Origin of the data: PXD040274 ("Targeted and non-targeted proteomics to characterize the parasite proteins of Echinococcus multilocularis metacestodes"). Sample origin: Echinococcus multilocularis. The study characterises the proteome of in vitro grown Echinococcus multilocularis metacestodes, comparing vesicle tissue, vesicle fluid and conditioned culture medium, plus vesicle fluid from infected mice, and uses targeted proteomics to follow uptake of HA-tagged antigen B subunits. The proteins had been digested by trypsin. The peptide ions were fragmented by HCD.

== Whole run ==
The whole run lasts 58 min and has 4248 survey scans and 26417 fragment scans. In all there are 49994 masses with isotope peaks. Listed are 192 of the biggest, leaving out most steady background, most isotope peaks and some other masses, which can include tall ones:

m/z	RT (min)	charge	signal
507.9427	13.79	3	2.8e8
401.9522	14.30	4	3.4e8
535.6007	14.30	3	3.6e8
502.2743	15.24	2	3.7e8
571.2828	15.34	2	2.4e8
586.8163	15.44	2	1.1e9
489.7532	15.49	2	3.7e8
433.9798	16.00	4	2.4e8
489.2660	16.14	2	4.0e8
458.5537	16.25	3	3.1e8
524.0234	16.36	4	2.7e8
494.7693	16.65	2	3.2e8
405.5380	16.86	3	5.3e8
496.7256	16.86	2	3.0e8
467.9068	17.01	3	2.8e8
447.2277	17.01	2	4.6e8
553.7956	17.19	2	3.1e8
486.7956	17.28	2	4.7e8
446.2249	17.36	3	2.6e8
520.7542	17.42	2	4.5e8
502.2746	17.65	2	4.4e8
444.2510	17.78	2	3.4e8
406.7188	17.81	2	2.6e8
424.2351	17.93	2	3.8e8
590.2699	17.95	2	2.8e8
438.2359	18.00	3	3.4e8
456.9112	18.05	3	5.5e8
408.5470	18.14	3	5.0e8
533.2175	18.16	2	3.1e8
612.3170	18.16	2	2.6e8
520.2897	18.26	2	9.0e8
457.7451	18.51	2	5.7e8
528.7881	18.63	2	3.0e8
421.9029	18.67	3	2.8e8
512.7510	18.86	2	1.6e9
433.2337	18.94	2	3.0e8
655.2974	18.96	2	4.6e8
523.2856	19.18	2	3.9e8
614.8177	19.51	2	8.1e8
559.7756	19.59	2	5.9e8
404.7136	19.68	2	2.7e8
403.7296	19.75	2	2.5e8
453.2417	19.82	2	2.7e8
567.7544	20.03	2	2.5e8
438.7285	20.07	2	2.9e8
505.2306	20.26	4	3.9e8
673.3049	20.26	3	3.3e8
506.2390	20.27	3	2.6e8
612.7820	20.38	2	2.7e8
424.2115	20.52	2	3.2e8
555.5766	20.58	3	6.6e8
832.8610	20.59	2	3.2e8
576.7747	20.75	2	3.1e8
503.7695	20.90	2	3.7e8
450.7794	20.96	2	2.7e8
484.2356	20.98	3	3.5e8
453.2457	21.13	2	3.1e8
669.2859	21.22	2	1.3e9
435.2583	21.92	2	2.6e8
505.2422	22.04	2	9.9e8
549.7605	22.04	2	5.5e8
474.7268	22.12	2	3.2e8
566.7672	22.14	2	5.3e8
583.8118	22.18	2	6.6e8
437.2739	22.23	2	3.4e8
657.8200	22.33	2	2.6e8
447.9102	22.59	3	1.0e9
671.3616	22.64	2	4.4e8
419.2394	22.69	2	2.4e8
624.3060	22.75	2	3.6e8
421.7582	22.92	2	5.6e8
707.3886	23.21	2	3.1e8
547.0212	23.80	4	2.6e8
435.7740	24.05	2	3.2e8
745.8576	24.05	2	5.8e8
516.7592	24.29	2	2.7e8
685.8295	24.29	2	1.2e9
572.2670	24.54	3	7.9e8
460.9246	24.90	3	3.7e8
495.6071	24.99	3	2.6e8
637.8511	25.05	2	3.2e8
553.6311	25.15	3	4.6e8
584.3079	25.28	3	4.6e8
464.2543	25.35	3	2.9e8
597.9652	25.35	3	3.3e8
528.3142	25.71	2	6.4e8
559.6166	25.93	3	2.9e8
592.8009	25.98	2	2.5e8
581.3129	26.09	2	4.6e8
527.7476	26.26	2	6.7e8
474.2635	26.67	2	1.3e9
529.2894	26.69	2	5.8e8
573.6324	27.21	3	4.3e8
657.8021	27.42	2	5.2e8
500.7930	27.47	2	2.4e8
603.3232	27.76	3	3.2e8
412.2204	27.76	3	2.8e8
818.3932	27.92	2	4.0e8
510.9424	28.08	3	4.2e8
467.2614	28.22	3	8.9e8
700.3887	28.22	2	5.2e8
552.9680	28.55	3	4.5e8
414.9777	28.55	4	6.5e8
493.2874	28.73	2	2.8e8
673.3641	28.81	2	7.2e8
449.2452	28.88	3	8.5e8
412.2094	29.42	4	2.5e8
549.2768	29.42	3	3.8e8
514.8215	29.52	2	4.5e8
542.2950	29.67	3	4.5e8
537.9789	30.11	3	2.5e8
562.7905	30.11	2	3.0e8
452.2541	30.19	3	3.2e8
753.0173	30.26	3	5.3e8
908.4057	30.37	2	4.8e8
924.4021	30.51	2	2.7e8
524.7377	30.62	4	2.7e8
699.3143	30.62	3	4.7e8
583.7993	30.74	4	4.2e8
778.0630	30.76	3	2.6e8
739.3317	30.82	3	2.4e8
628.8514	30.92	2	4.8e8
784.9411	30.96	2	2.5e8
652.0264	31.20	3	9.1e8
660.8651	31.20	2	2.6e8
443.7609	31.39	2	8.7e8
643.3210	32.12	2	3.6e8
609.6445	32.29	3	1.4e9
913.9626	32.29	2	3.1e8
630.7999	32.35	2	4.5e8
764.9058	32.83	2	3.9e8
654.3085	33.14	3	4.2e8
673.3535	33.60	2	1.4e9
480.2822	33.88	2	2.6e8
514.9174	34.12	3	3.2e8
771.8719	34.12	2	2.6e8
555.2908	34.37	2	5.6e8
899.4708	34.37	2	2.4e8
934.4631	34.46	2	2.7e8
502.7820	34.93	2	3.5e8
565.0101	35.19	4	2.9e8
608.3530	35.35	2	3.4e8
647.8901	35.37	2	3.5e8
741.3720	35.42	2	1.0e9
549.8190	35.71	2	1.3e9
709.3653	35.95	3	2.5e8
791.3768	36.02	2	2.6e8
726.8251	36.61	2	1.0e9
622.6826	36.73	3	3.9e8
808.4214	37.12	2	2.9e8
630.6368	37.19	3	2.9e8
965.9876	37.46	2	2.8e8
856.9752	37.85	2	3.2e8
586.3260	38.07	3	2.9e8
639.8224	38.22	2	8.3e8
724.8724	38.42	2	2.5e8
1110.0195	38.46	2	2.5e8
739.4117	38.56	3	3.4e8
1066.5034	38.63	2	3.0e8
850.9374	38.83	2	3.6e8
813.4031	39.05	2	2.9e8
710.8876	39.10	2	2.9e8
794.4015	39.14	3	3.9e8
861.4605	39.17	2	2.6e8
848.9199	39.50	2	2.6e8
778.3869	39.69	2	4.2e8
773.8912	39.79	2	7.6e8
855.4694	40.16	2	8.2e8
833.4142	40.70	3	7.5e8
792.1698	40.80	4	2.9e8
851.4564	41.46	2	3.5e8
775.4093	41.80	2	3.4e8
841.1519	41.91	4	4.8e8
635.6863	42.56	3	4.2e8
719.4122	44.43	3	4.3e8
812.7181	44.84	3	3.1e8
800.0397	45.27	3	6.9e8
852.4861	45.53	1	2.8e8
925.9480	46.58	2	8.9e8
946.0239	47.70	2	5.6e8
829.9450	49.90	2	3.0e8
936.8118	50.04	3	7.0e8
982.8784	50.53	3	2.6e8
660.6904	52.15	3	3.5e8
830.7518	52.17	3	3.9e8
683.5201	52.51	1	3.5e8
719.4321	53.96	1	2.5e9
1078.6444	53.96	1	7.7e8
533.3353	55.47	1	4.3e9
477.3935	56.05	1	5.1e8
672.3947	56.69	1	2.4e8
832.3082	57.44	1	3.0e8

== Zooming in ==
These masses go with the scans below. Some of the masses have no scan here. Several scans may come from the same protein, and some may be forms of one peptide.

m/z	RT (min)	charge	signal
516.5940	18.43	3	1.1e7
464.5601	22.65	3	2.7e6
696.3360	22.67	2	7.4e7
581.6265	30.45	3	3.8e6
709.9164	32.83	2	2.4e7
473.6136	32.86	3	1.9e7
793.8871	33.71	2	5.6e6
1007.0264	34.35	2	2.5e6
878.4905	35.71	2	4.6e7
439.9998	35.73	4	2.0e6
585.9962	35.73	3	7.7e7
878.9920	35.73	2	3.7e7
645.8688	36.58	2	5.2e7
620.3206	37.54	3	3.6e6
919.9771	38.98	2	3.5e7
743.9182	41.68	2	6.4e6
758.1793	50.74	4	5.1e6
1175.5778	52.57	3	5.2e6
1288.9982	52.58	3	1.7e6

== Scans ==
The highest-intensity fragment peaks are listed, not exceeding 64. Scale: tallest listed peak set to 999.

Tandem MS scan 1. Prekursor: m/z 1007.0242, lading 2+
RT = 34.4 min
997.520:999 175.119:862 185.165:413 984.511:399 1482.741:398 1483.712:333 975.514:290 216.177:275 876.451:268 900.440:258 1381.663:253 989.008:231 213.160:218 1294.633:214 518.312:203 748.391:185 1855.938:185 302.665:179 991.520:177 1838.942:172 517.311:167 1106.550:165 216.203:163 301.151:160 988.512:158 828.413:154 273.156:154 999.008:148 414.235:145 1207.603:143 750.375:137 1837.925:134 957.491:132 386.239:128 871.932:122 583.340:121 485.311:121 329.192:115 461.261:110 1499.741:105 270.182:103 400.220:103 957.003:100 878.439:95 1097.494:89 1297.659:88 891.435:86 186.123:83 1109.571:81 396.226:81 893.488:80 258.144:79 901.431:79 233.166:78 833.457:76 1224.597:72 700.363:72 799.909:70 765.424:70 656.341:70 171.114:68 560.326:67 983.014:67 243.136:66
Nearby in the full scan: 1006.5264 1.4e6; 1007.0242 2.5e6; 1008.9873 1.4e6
Fragment annotation: y1 175.119, y6 765.424, y7 893.488, y11^2+ 656.341, y13 1499.741, y13^2+ 750.375, y14^2+ 799.909, y15^2+ 828.413, y16^2+ 871.932, y17^2+ 900.440, y18^2+ 957.003, b2 213.160, b3 270.182, b5 414.235, b18 1837.925, y3-NH3 461.261, y4-NH3 560.326, y6-NH3 748.391, y7-NH3 876.451, y8-NH3 975.514, y9-NH3 1106.550, y10-NH3 1207.603, y11-NH3 1294.633, y12-NH3 1381.663, y13-NH3 1482.741, y17-H2O^2+ 891.435, b5-H2O 396.226, a2 185.165, a5 386.239, precursor-H2O^2+ 997.520, internal LG 171.114, internal LGS 258.144, internal GSGV 301.151, b18 iso1 1838.942
Candidates:
  VLGSGVTSSTMVQGMVFRR as its M+1 isotope, 99%

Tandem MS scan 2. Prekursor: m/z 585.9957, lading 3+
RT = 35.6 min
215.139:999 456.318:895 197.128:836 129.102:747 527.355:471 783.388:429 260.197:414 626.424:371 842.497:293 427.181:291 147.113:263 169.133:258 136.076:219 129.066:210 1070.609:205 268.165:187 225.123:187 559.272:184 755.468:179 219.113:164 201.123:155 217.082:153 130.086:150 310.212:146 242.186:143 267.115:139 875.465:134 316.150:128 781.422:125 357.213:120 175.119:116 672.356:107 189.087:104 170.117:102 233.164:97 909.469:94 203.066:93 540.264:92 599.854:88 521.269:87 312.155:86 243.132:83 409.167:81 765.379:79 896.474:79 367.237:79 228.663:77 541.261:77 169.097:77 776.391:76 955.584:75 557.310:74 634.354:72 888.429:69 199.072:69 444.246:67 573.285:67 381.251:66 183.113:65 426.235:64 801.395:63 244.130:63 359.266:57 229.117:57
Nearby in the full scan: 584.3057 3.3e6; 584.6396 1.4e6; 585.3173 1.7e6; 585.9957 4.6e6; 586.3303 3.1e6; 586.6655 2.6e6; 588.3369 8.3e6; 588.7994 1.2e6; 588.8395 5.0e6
Fragment annotation: y1 147.113, y2 260.197, y3 359.266, y4 456.318, y4^2+ 228.663, y5 527.355, y6 626.424, y7 755.468, y8 842.497, y9 955.584, y10 1070.609, y11^2+ 599.854, b2 243.132, b7 801.395, y1-H2O 129.102, y1-NH3 130.086, y2-H2O 242.186, b2-H2O 225.123, b3-H2O 312.155, b4-H2O 427.181, b5-H2O 540.264, b7-H2O 783.388, b8-H2O 896.474, a2 215.139, internal AP 169.097, internal PV-CO 169.133, internal IS-H2O 183.113, internal SE-CO 189.087, internal PV 197.128, internal SE-H2O 199.072, internal IS 201.123, internal SD 203.066, internal SE 217.082, internal DL 229.117, internal KD 244.130, internal VAP 268.165, internal PVI 310.212, internal ISD 316.150, internal DLK 357.213, internal VAPV 367.237, internal APVI 381.251, internal SDLK 444.246
Candidates:
  EISDLKDISEVAPVIK, 99%

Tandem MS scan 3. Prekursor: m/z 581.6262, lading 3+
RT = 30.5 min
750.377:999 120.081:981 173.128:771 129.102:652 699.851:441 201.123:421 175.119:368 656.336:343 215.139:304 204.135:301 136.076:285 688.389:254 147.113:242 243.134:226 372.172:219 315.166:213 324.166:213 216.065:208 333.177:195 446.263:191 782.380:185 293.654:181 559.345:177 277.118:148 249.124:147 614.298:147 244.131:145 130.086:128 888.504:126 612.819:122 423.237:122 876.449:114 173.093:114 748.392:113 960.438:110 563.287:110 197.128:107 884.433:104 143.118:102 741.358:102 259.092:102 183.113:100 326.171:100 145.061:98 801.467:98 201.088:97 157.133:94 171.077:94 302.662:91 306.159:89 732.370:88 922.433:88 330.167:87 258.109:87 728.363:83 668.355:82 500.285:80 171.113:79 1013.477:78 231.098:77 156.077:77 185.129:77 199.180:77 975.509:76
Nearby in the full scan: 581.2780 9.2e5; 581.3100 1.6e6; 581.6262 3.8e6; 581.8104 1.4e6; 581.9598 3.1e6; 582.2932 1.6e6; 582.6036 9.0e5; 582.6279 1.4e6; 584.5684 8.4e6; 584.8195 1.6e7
Fragment annotation: y1 175.119, y10^2+ 612.819, y11^2+ 656.336, y12^2+ 699.851, y13^2+ 750.377, b2 145.061, b3 244.131, y4-H2O 559.345, y6-NH3 748.392, y7-NH3 876.449, y8-NH3 975.509, b10-H2O 960.438, Imm-F 120.081
Candidates:
  SGVTSSTMVQGMVFRR, 90%

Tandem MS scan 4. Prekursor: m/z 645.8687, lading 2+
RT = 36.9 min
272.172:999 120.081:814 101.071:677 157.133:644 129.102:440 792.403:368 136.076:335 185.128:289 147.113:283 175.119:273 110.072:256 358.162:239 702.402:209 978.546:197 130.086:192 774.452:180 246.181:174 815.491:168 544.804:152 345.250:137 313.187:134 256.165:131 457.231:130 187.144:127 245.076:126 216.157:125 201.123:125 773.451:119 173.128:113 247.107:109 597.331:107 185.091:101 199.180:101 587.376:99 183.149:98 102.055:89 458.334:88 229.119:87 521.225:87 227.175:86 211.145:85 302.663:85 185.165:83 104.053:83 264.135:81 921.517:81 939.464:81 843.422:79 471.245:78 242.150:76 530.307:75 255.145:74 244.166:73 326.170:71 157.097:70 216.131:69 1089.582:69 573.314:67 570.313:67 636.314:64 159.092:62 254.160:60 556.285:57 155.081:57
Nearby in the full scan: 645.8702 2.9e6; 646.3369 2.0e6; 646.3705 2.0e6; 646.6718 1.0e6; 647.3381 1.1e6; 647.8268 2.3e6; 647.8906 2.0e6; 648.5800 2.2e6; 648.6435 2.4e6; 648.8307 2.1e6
Fragment annotation: y1 147.113, y2 246.181, y3 345.250, y4 458.334, y5 587.376, y6 702.402, y7 815.491, y8 978.546, b2 185.128, b3 313.187, y1-H2O 129.102, y1-NH3 130.086, y9-NH3 1089.582, y9-H2O^2+ 544.804, a2 157.133, internal LDE 358.162, internal DEIV 457.231, internal LDEI 471.245, internal YLDE 521.225, Imm-Q 101.071, Imm-E 102.055, Imm-Y 136.076
Candidates:
  ALQYLDEIVVK, 99%

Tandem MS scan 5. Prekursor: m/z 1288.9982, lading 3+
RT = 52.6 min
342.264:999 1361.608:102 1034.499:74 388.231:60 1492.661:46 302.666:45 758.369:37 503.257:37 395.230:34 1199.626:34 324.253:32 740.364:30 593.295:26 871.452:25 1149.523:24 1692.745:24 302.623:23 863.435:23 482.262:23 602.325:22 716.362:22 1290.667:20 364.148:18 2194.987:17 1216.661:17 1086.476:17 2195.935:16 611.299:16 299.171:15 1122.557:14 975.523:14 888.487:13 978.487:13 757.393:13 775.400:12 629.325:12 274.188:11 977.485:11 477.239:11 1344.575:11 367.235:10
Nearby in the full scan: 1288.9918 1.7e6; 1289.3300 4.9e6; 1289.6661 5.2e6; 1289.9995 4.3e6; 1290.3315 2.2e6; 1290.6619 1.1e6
Fragment annotation: b3 299.171, b7 775.400, b8 888.487, b9 975.523, b11 1216.661, b4-NH3 395.230, b5-NH3 482.262, b6-NH3 611.299, b7-H2O 757.393, b7-NH3 758.369, b8-NH3 871.452, b11-NH3 1199.626
Candidates:
  QLGLSEFLSQLIASAC[Carbamidomethyl]ISIMPDDGNFNVDNVRVLK as its M+1 isotope, 55%

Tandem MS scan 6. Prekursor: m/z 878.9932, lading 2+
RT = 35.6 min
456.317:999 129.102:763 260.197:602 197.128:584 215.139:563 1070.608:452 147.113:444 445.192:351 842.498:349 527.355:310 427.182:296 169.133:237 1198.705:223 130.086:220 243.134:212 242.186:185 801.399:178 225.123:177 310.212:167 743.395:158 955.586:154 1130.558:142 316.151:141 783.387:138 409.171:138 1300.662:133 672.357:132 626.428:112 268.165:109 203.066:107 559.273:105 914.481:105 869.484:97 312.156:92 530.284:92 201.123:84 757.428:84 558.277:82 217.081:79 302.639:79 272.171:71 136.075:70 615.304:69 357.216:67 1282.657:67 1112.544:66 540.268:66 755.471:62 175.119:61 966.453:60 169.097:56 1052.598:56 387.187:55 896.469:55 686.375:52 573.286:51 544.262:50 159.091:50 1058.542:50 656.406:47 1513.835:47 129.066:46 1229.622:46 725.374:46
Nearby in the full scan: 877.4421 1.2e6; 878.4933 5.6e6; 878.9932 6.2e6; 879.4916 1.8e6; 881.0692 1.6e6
Fragment annotation: y1 147.113, y2 260.197, y4 456.317, y5 527.355, y6 626.428, y7 755.471, y8 842.498, y9 955.586, y10 1070.608, y11 1198.705, y14 1513.835, y14^2+ 757.428, b2 243.134, b4 445.192, b5 558.277, b6 686.375, b7 801.399, b8 914.481, b10 1130.558, b11 1229.622, b12 1300.662, y1-H2O 129.102, y1-NH3 130.086, y2-H2O 242.186, y10-H2O 1052.598, b2-H2O 225.123, b3-H2O 312.156, b4-H2O 427.182, b5-H2O 540.268, b7-H2O 783.387, b8-H2O 896.469, b10-H2O 1112.544, b12-H2O 1282.657, a2 215.139, a5 530.284, precursor-H2O^2+ 869.484, internal AP 169.097, internal PV-CO 169.133, internal PV 197.128, internal IS 201.123, internal SD 203.066, internal SE 217.081, internal VAP 268.165, internal PVI 310.212, internal ISD 316.151, internal DLK 357.216, internal SEVA 387.187
Candidates:
  EISDLKDISEVAPVIK as its M+1 isotope, 99%

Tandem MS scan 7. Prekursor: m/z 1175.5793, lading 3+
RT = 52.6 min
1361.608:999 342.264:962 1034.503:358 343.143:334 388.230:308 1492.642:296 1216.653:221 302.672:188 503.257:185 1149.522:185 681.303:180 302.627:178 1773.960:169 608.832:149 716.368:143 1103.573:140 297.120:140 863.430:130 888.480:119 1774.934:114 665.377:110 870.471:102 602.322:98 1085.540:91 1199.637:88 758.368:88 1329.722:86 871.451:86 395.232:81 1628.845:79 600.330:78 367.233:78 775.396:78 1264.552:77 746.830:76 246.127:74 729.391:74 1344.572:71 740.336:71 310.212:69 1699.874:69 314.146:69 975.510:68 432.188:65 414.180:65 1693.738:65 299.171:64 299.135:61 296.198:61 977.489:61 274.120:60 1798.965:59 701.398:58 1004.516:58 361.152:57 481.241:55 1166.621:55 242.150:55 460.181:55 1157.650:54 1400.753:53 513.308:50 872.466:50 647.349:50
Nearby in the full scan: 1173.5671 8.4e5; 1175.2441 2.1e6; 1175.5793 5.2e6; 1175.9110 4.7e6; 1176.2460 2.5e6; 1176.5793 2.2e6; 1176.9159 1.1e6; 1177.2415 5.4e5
Fragment annotation: y3 388.230, y4 503.257, y5 602.322, y6 716.368, y7 863.430, y8 977.489, y9 1034.503, y10 1149.522, y11 1264.552, y12 1361.608, y12^2+ 681.303, y13 1492.642, y13^2+ 746.830, b2 242.150, b3 299.171, b7 775.396, b8 888.480, b9 975.510, b10 1103.573, b11 1216.653, b12 1329.722, b13 1400.753, y12-NH3 1344.572, b4-NH3 395.232, b7-NH3 758.368, b8-H2O 870.471, b8-NH3 871.451, b11-NH3 1199.637, internal C[Carbamidomethyl]I-CO 246.127, internal C[Carbamidomethyl]I 274.120, internal C[Carbamidomethyl]IS-H2O 343.143, internal C[Carbamidomethyl]IS 361.152, internal SAC[Carbamidomethyl]I 432.188
Candidates:
  QLGLSEFLSQLIASAC[Carbamidomethyl]ISIMPDDGNFNVDNVR as its M+1 isotope, 99%

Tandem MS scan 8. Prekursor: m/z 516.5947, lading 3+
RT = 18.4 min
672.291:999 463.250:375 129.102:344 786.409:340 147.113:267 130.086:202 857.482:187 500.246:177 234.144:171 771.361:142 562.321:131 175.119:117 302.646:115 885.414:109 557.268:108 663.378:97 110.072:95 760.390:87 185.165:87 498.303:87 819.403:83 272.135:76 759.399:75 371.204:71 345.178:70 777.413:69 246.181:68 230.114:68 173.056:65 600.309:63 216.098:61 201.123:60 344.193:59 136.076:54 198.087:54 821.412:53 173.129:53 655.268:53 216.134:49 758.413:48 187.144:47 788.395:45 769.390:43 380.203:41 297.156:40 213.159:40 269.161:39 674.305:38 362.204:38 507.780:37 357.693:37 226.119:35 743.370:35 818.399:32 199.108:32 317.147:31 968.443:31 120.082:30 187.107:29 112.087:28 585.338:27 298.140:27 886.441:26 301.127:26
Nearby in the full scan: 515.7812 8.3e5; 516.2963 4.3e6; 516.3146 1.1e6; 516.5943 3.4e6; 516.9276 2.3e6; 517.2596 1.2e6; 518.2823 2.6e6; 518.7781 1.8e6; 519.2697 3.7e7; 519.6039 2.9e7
Fragment annotation: y1 147.113, y2 234.144, y3 362.204, y4 463.250, y5 562.321, y6 663.378, y7 777.413, b2 272.135, b3 371.204, b4 500.246, b5 557.268, b6 672.291, b7 771.361, b8 885.414, y1-H2O 129.102, y1-NH3 130.086, y2-H2O 216.134, y3-H2O 344.193, y3-NH3 345.178, y7-H2O 759.399, y7-NH3 760.390, y7-H2O^2+ 380.203, b6-NH3 655.268, b9-H2O 968.443, a7 743.370, internal GD 173.056, internal TV-CO 173.129, internal NT-H2O 198.087, internal TV 201.123, internal NT 216.098, internal TQ 230.114, internal TQS 317.147, Imm-R-NH3 112.087
Candidates:
  RDVEGDVNTVTQSK, 99%

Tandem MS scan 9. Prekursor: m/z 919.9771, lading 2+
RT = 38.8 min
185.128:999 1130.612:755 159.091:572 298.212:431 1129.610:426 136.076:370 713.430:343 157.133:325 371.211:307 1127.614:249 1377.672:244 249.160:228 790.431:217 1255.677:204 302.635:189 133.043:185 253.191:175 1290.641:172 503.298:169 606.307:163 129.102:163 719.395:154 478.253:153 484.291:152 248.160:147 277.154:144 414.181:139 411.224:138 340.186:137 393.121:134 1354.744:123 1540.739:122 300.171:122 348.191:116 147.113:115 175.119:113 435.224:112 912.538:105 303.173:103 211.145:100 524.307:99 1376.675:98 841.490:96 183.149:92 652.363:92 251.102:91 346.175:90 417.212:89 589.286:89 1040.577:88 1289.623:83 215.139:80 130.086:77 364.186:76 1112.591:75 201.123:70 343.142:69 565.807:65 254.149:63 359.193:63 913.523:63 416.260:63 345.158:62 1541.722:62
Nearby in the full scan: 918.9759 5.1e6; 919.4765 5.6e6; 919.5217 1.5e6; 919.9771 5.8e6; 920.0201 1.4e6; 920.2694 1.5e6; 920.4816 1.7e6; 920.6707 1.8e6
Fragment annotation: y1 147.113, y2 248.160, y4 478.253, y5 606.307, y6 719.395, y7 790.431, y10 1129.610, y12 1376.675, b2 185.128, b3 298.212, y1-H2O 129.102, y1-NH3 130.086, y3-H2O 359.193, y5-NH3 589.286, y10-NH3 1112.591, a2 157.133, internal PLE 340.186, internal IYS-H2O 346.175, internal AIY 348.191, internal IYS 364.186, internal PLEA 411.224, internal AIYS 435.224, internal PLEAL 524.307, internal PLEALQ 652.363, Imm-C(cam) 133.043, Imm-Y 136.076, y10 iso1 1130.612, y12 iso1 1377.672
Candidates:
  IAIYSC[Carbamidomethyl]PLEALQTETK as its M+2 isotope, 99%

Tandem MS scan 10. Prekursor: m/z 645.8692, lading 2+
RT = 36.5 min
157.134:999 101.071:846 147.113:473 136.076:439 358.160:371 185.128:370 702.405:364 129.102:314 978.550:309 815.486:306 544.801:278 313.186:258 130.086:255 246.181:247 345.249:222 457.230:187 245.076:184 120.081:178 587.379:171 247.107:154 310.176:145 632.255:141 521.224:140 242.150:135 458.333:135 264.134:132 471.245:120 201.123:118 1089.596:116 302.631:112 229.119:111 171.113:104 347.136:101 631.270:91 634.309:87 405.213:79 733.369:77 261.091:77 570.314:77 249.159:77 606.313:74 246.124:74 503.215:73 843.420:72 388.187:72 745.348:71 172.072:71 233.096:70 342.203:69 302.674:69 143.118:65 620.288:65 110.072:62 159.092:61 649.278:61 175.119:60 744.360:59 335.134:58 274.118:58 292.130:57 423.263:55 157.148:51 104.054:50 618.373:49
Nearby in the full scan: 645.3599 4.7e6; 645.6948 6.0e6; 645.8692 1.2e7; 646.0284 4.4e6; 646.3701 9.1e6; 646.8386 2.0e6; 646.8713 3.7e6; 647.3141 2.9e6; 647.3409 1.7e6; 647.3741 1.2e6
The same precursor as scan 4 and at about the same time. The peaks in common include scan 4's y1, y2, y3, y4, y5, y6, y7 and y8.
Fragment annotation: y1 147.113, y2 246.181, y3 345.249, y4 458.333, y5 587.379, y6 702.405, y7 815.486, y8 978.550, b2 185.128, b3 313.186, y1-H2O 129.102, y1-NH3 130.086, y9-H2O^2+ 544.801, a2 157.134, internal LD-CO 201.123, internal LD 229.119, internal LQ 242.150, internal DE 245.076, internal QY-CO 264.134, internal QY 292.130, internal EIV 342.203, internal LDE 358.160, internal LQY 405.213, internal DEIV 457.230, internal LDEI 471.245, internal YLDE 521.224, Imm-Q 101.071, Imm-Y 136.076
Candidates:
  ALQYLDEIVVK, 99%

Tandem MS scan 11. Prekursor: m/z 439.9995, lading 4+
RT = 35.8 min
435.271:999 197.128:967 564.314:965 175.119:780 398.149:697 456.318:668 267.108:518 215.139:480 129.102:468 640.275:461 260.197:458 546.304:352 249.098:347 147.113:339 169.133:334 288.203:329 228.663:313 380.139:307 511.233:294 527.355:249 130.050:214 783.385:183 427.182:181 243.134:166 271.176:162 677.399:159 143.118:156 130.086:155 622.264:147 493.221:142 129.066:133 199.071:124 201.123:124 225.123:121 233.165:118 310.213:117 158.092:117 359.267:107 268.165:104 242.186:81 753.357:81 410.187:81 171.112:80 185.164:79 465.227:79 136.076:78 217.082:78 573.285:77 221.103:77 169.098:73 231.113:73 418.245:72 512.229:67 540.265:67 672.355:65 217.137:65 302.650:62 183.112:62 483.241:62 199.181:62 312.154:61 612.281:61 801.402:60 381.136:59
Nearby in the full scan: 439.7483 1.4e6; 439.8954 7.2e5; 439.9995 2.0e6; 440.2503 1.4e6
Fragment annotation: y1 147.113, y2 260.197, y3 359.267, y4 456.318, y4^2+ 228.663, y5 527.355, b2 243.134, b7 801.402, y1-H2O 129.102, y1-NH3 130.086, y2-H2O 242.186, b2-H2O 225.123, b3-H2O 312.154, b4-H2O 427.182, b5-H2O 540.265, b7-H2O 783.385, a2 215.139, internal VAP 268.165, internal PVI 310.213
Candidates:
  EISDLKDISEVAPVIK as its M+1 isotope, 90%

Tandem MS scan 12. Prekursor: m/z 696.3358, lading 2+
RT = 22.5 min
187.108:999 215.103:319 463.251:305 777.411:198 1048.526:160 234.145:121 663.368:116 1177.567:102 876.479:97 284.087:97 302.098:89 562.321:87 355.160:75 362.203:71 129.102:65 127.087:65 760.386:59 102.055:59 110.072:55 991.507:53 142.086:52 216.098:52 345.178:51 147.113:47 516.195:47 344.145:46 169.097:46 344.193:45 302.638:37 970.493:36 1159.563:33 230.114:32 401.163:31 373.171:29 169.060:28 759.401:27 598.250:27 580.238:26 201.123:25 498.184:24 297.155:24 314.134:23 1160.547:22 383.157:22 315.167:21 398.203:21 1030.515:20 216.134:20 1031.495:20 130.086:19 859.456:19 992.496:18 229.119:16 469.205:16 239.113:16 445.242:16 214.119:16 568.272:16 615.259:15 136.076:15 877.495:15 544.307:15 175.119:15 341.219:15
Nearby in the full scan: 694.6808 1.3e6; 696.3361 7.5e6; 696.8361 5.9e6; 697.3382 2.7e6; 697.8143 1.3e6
Against scan 8, the neutral mass is about 156.11 Da lighter. The peaks in common include that scan's y1, y2, y3, y4, y5, y6 and y7. Shifted by that mass: scan 8's b3 to 215.103 (b2 here), b4 to 344.145 (b3 here), b5 to 401.163 (b4 here), b6 to 516.195 (b5 here), b7 to 615.259 (b6 here).
Fragment annotation: y1 147.113, y2 234.145, y3 362.203, y4 463.251, y5 562.321, y6 663.368, y7 777.411, y8 876.479, y9 991.507, y10 1048.526, y11 1177.567, b2 215.103, b3 344.145, b4 401.163, b5 516.195, b6 615.259, y1-H2O 129.102, y1-NH3 130.086, y2-H2O 216.134, y3-H2O 344.193, y3-NH3 345.178, y4-H2O 445.242, y5-H2O 544.307, y7-H2O 759.401, y7-NH3 760.386, y8-NH3 859.456, y10-H2O 1030.515, y10-NH3 1031.495, y11-H2O 1159.563, y11-NH3 1160.547, b4-H2O 383.157, b5-H2O 498.184, a2 187.108, a4 373.171, internal TV 201.123, internal VN 214.119, internal NT 216.098, internal VE 229.119, internal TQ 230.114, internal EGD-H2O 284.087, internal VNT-H2O 297.155, internal EGD 302.098, internal VNT 315.167, Imm-E 102.055
Candidates:
  DVEGDVNTVTQSK, 99%

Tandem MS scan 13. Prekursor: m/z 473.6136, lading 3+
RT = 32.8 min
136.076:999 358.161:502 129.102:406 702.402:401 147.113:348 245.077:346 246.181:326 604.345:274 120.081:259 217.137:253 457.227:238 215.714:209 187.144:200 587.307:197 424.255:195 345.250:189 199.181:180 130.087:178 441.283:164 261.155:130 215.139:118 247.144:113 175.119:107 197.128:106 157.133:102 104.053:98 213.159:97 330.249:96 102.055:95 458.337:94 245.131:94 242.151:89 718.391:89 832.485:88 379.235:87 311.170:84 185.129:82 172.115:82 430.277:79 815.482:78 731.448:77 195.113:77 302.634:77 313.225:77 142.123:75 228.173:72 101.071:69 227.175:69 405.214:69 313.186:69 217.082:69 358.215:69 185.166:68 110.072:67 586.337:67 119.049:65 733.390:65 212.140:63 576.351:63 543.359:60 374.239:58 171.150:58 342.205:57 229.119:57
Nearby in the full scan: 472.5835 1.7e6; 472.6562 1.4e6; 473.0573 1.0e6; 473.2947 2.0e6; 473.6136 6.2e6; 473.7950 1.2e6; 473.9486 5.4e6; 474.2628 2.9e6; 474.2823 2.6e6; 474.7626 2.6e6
Relative to scan 10, the neutral mass is about 128.10 Da heavier. Recurring here: scan 10's y1, y2, y3, y4, y6 and y7. Moved by the same mass: that scan's b2 to 313.225 (b3 here), b3 to 441.283 (b4 here).
Fragment annotation: y1 147.113, y2 246.181, y3 345.250, y4 458.337, y6 702.402, y7 815.482, b3 313.225, b4 441.283, b5 604.345, y1-H2O 129.102, y1-NH3 130.087, b4-NH3 424.255, b4-H2O^2+ 212.140, b5-H2O 586.337, a5 576.351, internal ALQ 313.186, internal LDE 358.161, internal LQY 405.214, internal DEIV 457.227, Imm-Q 101.071, Imm-E 102.055, Imm-Y 136.076
Candidates:
  KALQYLDEIVVK, 99%

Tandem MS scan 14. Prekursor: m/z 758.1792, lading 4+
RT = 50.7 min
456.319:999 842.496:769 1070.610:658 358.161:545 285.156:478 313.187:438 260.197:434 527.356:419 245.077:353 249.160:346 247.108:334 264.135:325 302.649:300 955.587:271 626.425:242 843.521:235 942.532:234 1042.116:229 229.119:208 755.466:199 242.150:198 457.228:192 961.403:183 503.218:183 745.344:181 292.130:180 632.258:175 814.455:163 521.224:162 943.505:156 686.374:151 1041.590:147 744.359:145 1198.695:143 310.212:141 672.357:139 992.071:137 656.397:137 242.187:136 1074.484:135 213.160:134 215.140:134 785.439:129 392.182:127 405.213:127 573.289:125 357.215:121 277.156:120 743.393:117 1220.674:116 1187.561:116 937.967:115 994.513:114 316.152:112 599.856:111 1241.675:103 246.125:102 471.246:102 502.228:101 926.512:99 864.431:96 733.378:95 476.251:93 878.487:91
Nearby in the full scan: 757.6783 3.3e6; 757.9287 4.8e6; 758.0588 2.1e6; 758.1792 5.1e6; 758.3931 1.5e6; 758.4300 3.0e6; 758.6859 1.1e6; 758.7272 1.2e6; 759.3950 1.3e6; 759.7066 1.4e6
Fragment annotation: y2 260.197, y4 456.319, y5 527.356, y6 626.425, y7 755.466, y8 842.496, y9 955.587, y10 1070.610, y11 1198.695, y11^2+ 599.856, y12^2+ 656.397, y16^2+ 878.487, y17^2+ 942.532, y18^2+ 992.071, y19^2+ 1041.590, b3 313.187, b4 476.251, y2-H2O 242.187, internal PVI 310.212, internal ISD 316.152, internal VKE 357.215, internal LDE 358.161, internal YLD 392.182, internal LQY 405.213, internal DEIV 457.228, internal LDEI 471.246, internal YLDE 521.224
Candidates:
  ALQYLDEIVVKEISDLKDISEVAPVIK as its M+2 isotope, 99%

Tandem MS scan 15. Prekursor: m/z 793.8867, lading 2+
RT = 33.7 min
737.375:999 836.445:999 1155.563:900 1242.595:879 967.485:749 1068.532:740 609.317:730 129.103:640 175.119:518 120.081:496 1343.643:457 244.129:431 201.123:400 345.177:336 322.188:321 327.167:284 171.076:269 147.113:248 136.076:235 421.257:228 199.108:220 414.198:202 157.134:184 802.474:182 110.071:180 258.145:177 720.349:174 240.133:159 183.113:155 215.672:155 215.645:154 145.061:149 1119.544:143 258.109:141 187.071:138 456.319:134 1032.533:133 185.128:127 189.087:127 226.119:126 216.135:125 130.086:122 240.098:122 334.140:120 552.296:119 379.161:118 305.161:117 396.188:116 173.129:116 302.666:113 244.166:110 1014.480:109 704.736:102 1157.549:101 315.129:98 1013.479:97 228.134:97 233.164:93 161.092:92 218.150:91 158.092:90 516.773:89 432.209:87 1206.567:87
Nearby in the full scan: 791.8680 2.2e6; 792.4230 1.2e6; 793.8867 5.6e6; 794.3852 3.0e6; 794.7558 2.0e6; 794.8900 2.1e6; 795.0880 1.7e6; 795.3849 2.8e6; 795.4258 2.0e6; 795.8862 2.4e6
Compared with scan 3, this peptide measures about 156.10 Da lighter. Shared peaks include scan 3's b2, b3 and y1.
Fragment annotation: y1 175.119, y2 322.188, y3 421.257, y4 552.296, y5 609.317, y6 737.375, y7 836.445, y8 967.485, y9 1068.532, y10 1155.563, y11 1242.595, y12 1343.643, b2 145.061, b3 244.129, b4 345.177, b5 432.209, y1-NH3 158.092, y2-NH3 305.161, y6-NH3 720.349, b3-H2O 226.119, b4-H2O 327.167, b5-H2O 414.198, a3 216.135, internal TS-CO 161.092, internal TS-H2O 171.076, internal VT-CO 173.129, internal VT-H2O 183.113, internal TS 189.087, internal VT 201.123, internal VQ 228.134, internal GVT-H2O 240.133, internal GVT 258.145, Imm-F 120.081
Candidates:
  SGVTSSTMVQGMVFR, 99%

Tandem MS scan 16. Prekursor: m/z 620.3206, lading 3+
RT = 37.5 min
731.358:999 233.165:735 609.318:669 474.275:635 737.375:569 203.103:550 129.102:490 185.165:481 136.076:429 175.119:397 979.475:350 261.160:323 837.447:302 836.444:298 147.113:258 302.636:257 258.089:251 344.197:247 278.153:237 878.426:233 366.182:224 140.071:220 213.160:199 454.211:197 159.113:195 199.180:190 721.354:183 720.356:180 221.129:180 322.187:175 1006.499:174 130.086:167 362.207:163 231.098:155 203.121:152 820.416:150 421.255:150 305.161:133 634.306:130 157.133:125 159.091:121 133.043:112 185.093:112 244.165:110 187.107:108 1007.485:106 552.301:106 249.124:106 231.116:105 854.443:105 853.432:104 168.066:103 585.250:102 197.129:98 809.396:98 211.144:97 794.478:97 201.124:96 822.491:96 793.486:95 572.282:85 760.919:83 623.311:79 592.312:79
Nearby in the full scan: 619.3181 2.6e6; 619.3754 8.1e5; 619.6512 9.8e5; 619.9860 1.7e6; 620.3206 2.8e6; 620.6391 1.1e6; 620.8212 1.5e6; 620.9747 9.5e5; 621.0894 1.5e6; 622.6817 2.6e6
Fragment annotation: y1 175.119, y2 322.187, y3 421.255, y4 552.301, y5 609.318, y5^2+ 305.161, y6 737.375, y7 836.444, b2 213.160, y6-NH3 720.356, a2 185.165, y6-NH3 iso1 721.354, y7 iso1 837.447
Candidates:
  VLGSGVTSSTMVQGMVFR as its M+3 isotope, 90%

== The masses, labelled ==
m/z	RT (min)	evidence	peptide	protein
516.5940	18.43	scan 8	RDVEGDVNTVTQSK	T-complex protein 1 subunit theta (A0A068YAT9)
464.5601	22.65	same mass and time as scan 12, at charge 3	DVEGDVNTVTQSK	T-complex protein 1 subunit theta (A0A068YAT9)
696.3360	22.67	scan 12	DVEGDVNTVTQSK	T-complex protein 1 subunit theta (A0A068YAT9)
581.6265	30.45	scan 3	SGVTSSTMVQGMVFRR	T-complex protein 1 subunit theta (A0A068YAT9)
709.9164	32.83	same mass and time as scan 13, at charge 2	KALQYLDEIVVK	T-complex protein 1 subunit theta (A0A068YAT9)
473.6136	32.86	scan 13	KALQYLDEIVVK	T-complex protein 1 subunit theta (A0A068YAT9)
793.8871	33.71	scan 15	SGVTSSTMVQGMVFR	T-complex protein 1 subunit theta (A0A068YAT9)
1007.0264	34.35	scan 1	VLGSGVTSSTMVQGMVFRR as its M+1 isotope	T-complex protein 1 subunit theta (A0A068YAT9)
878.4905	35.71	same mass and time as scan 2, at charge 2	EISDLKDISEVAPVIK	T-complex protein 1 subunit theta (A0A068YAT9)
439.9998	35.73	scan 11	EISDLKDISEVAPVIK as its M+1 isotope	T-complex protein 1 subunit theta (A0A068YAT9)
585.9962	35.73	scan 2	EISDLKDISEVAPVIK	T-complex protein 1 subunit theta (A0A068YAT9)
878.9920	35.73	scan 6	EISDLKDISEVAPVIK as its M+1 isotope	T-complex protein 1 subunit theta (A0A068YAT9)
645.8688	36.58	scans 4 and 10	ALQYLDEIVVK	T-complex protein 1 subunit theta (A0A068YAT9)
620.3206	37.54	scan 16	VLGSGVTSSTMVQGMVFR as its M+3 isotope	T-complex protein 1 subunit theta (A0A068YAT9)
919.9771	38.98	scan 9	IAIYSC[Carbamidomethyl]PLEALQTETK as its M+2 isotope	T-complex protein 1 subunit theta (A0A068YAT9)
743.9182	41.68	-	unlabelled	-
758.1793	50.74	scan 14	ALQYLDEIVVKEISDLKDISEVAPVIK as its M+2 isotope	T-complex protein 1 subunit theta (A0A068YAT9)
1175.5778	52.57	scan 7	QLGLSEFLSQLIASAC[Carbamidomethyl]ISIMPDDGNFNVDNVR as its M+1 isotope	T-complex protein 1 subunit theta (A0A068YAT9)
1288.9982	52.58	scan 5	QLGLSEFLSQLIASAC[Carbamidomethyl]ISIMPDDGNFNVDNVRVLK as its M+1 isotope (uncertain)	T-complex protein 1 subunit theta (A0A068YAT9), if the peptide is right

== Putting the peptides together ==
- Scans 1, 2, 3, 4, 6, 7, 8, 9, 10, 11, 12, 13, 14, 15 and 16: 12 peptides of T-complex protein 1 subunit theta (EmuJ_000683800, A0A068YAT9). These scans cover residues 138-165, 172-203 and 207-254 of its 545 residues. Scan 5 may belong here too.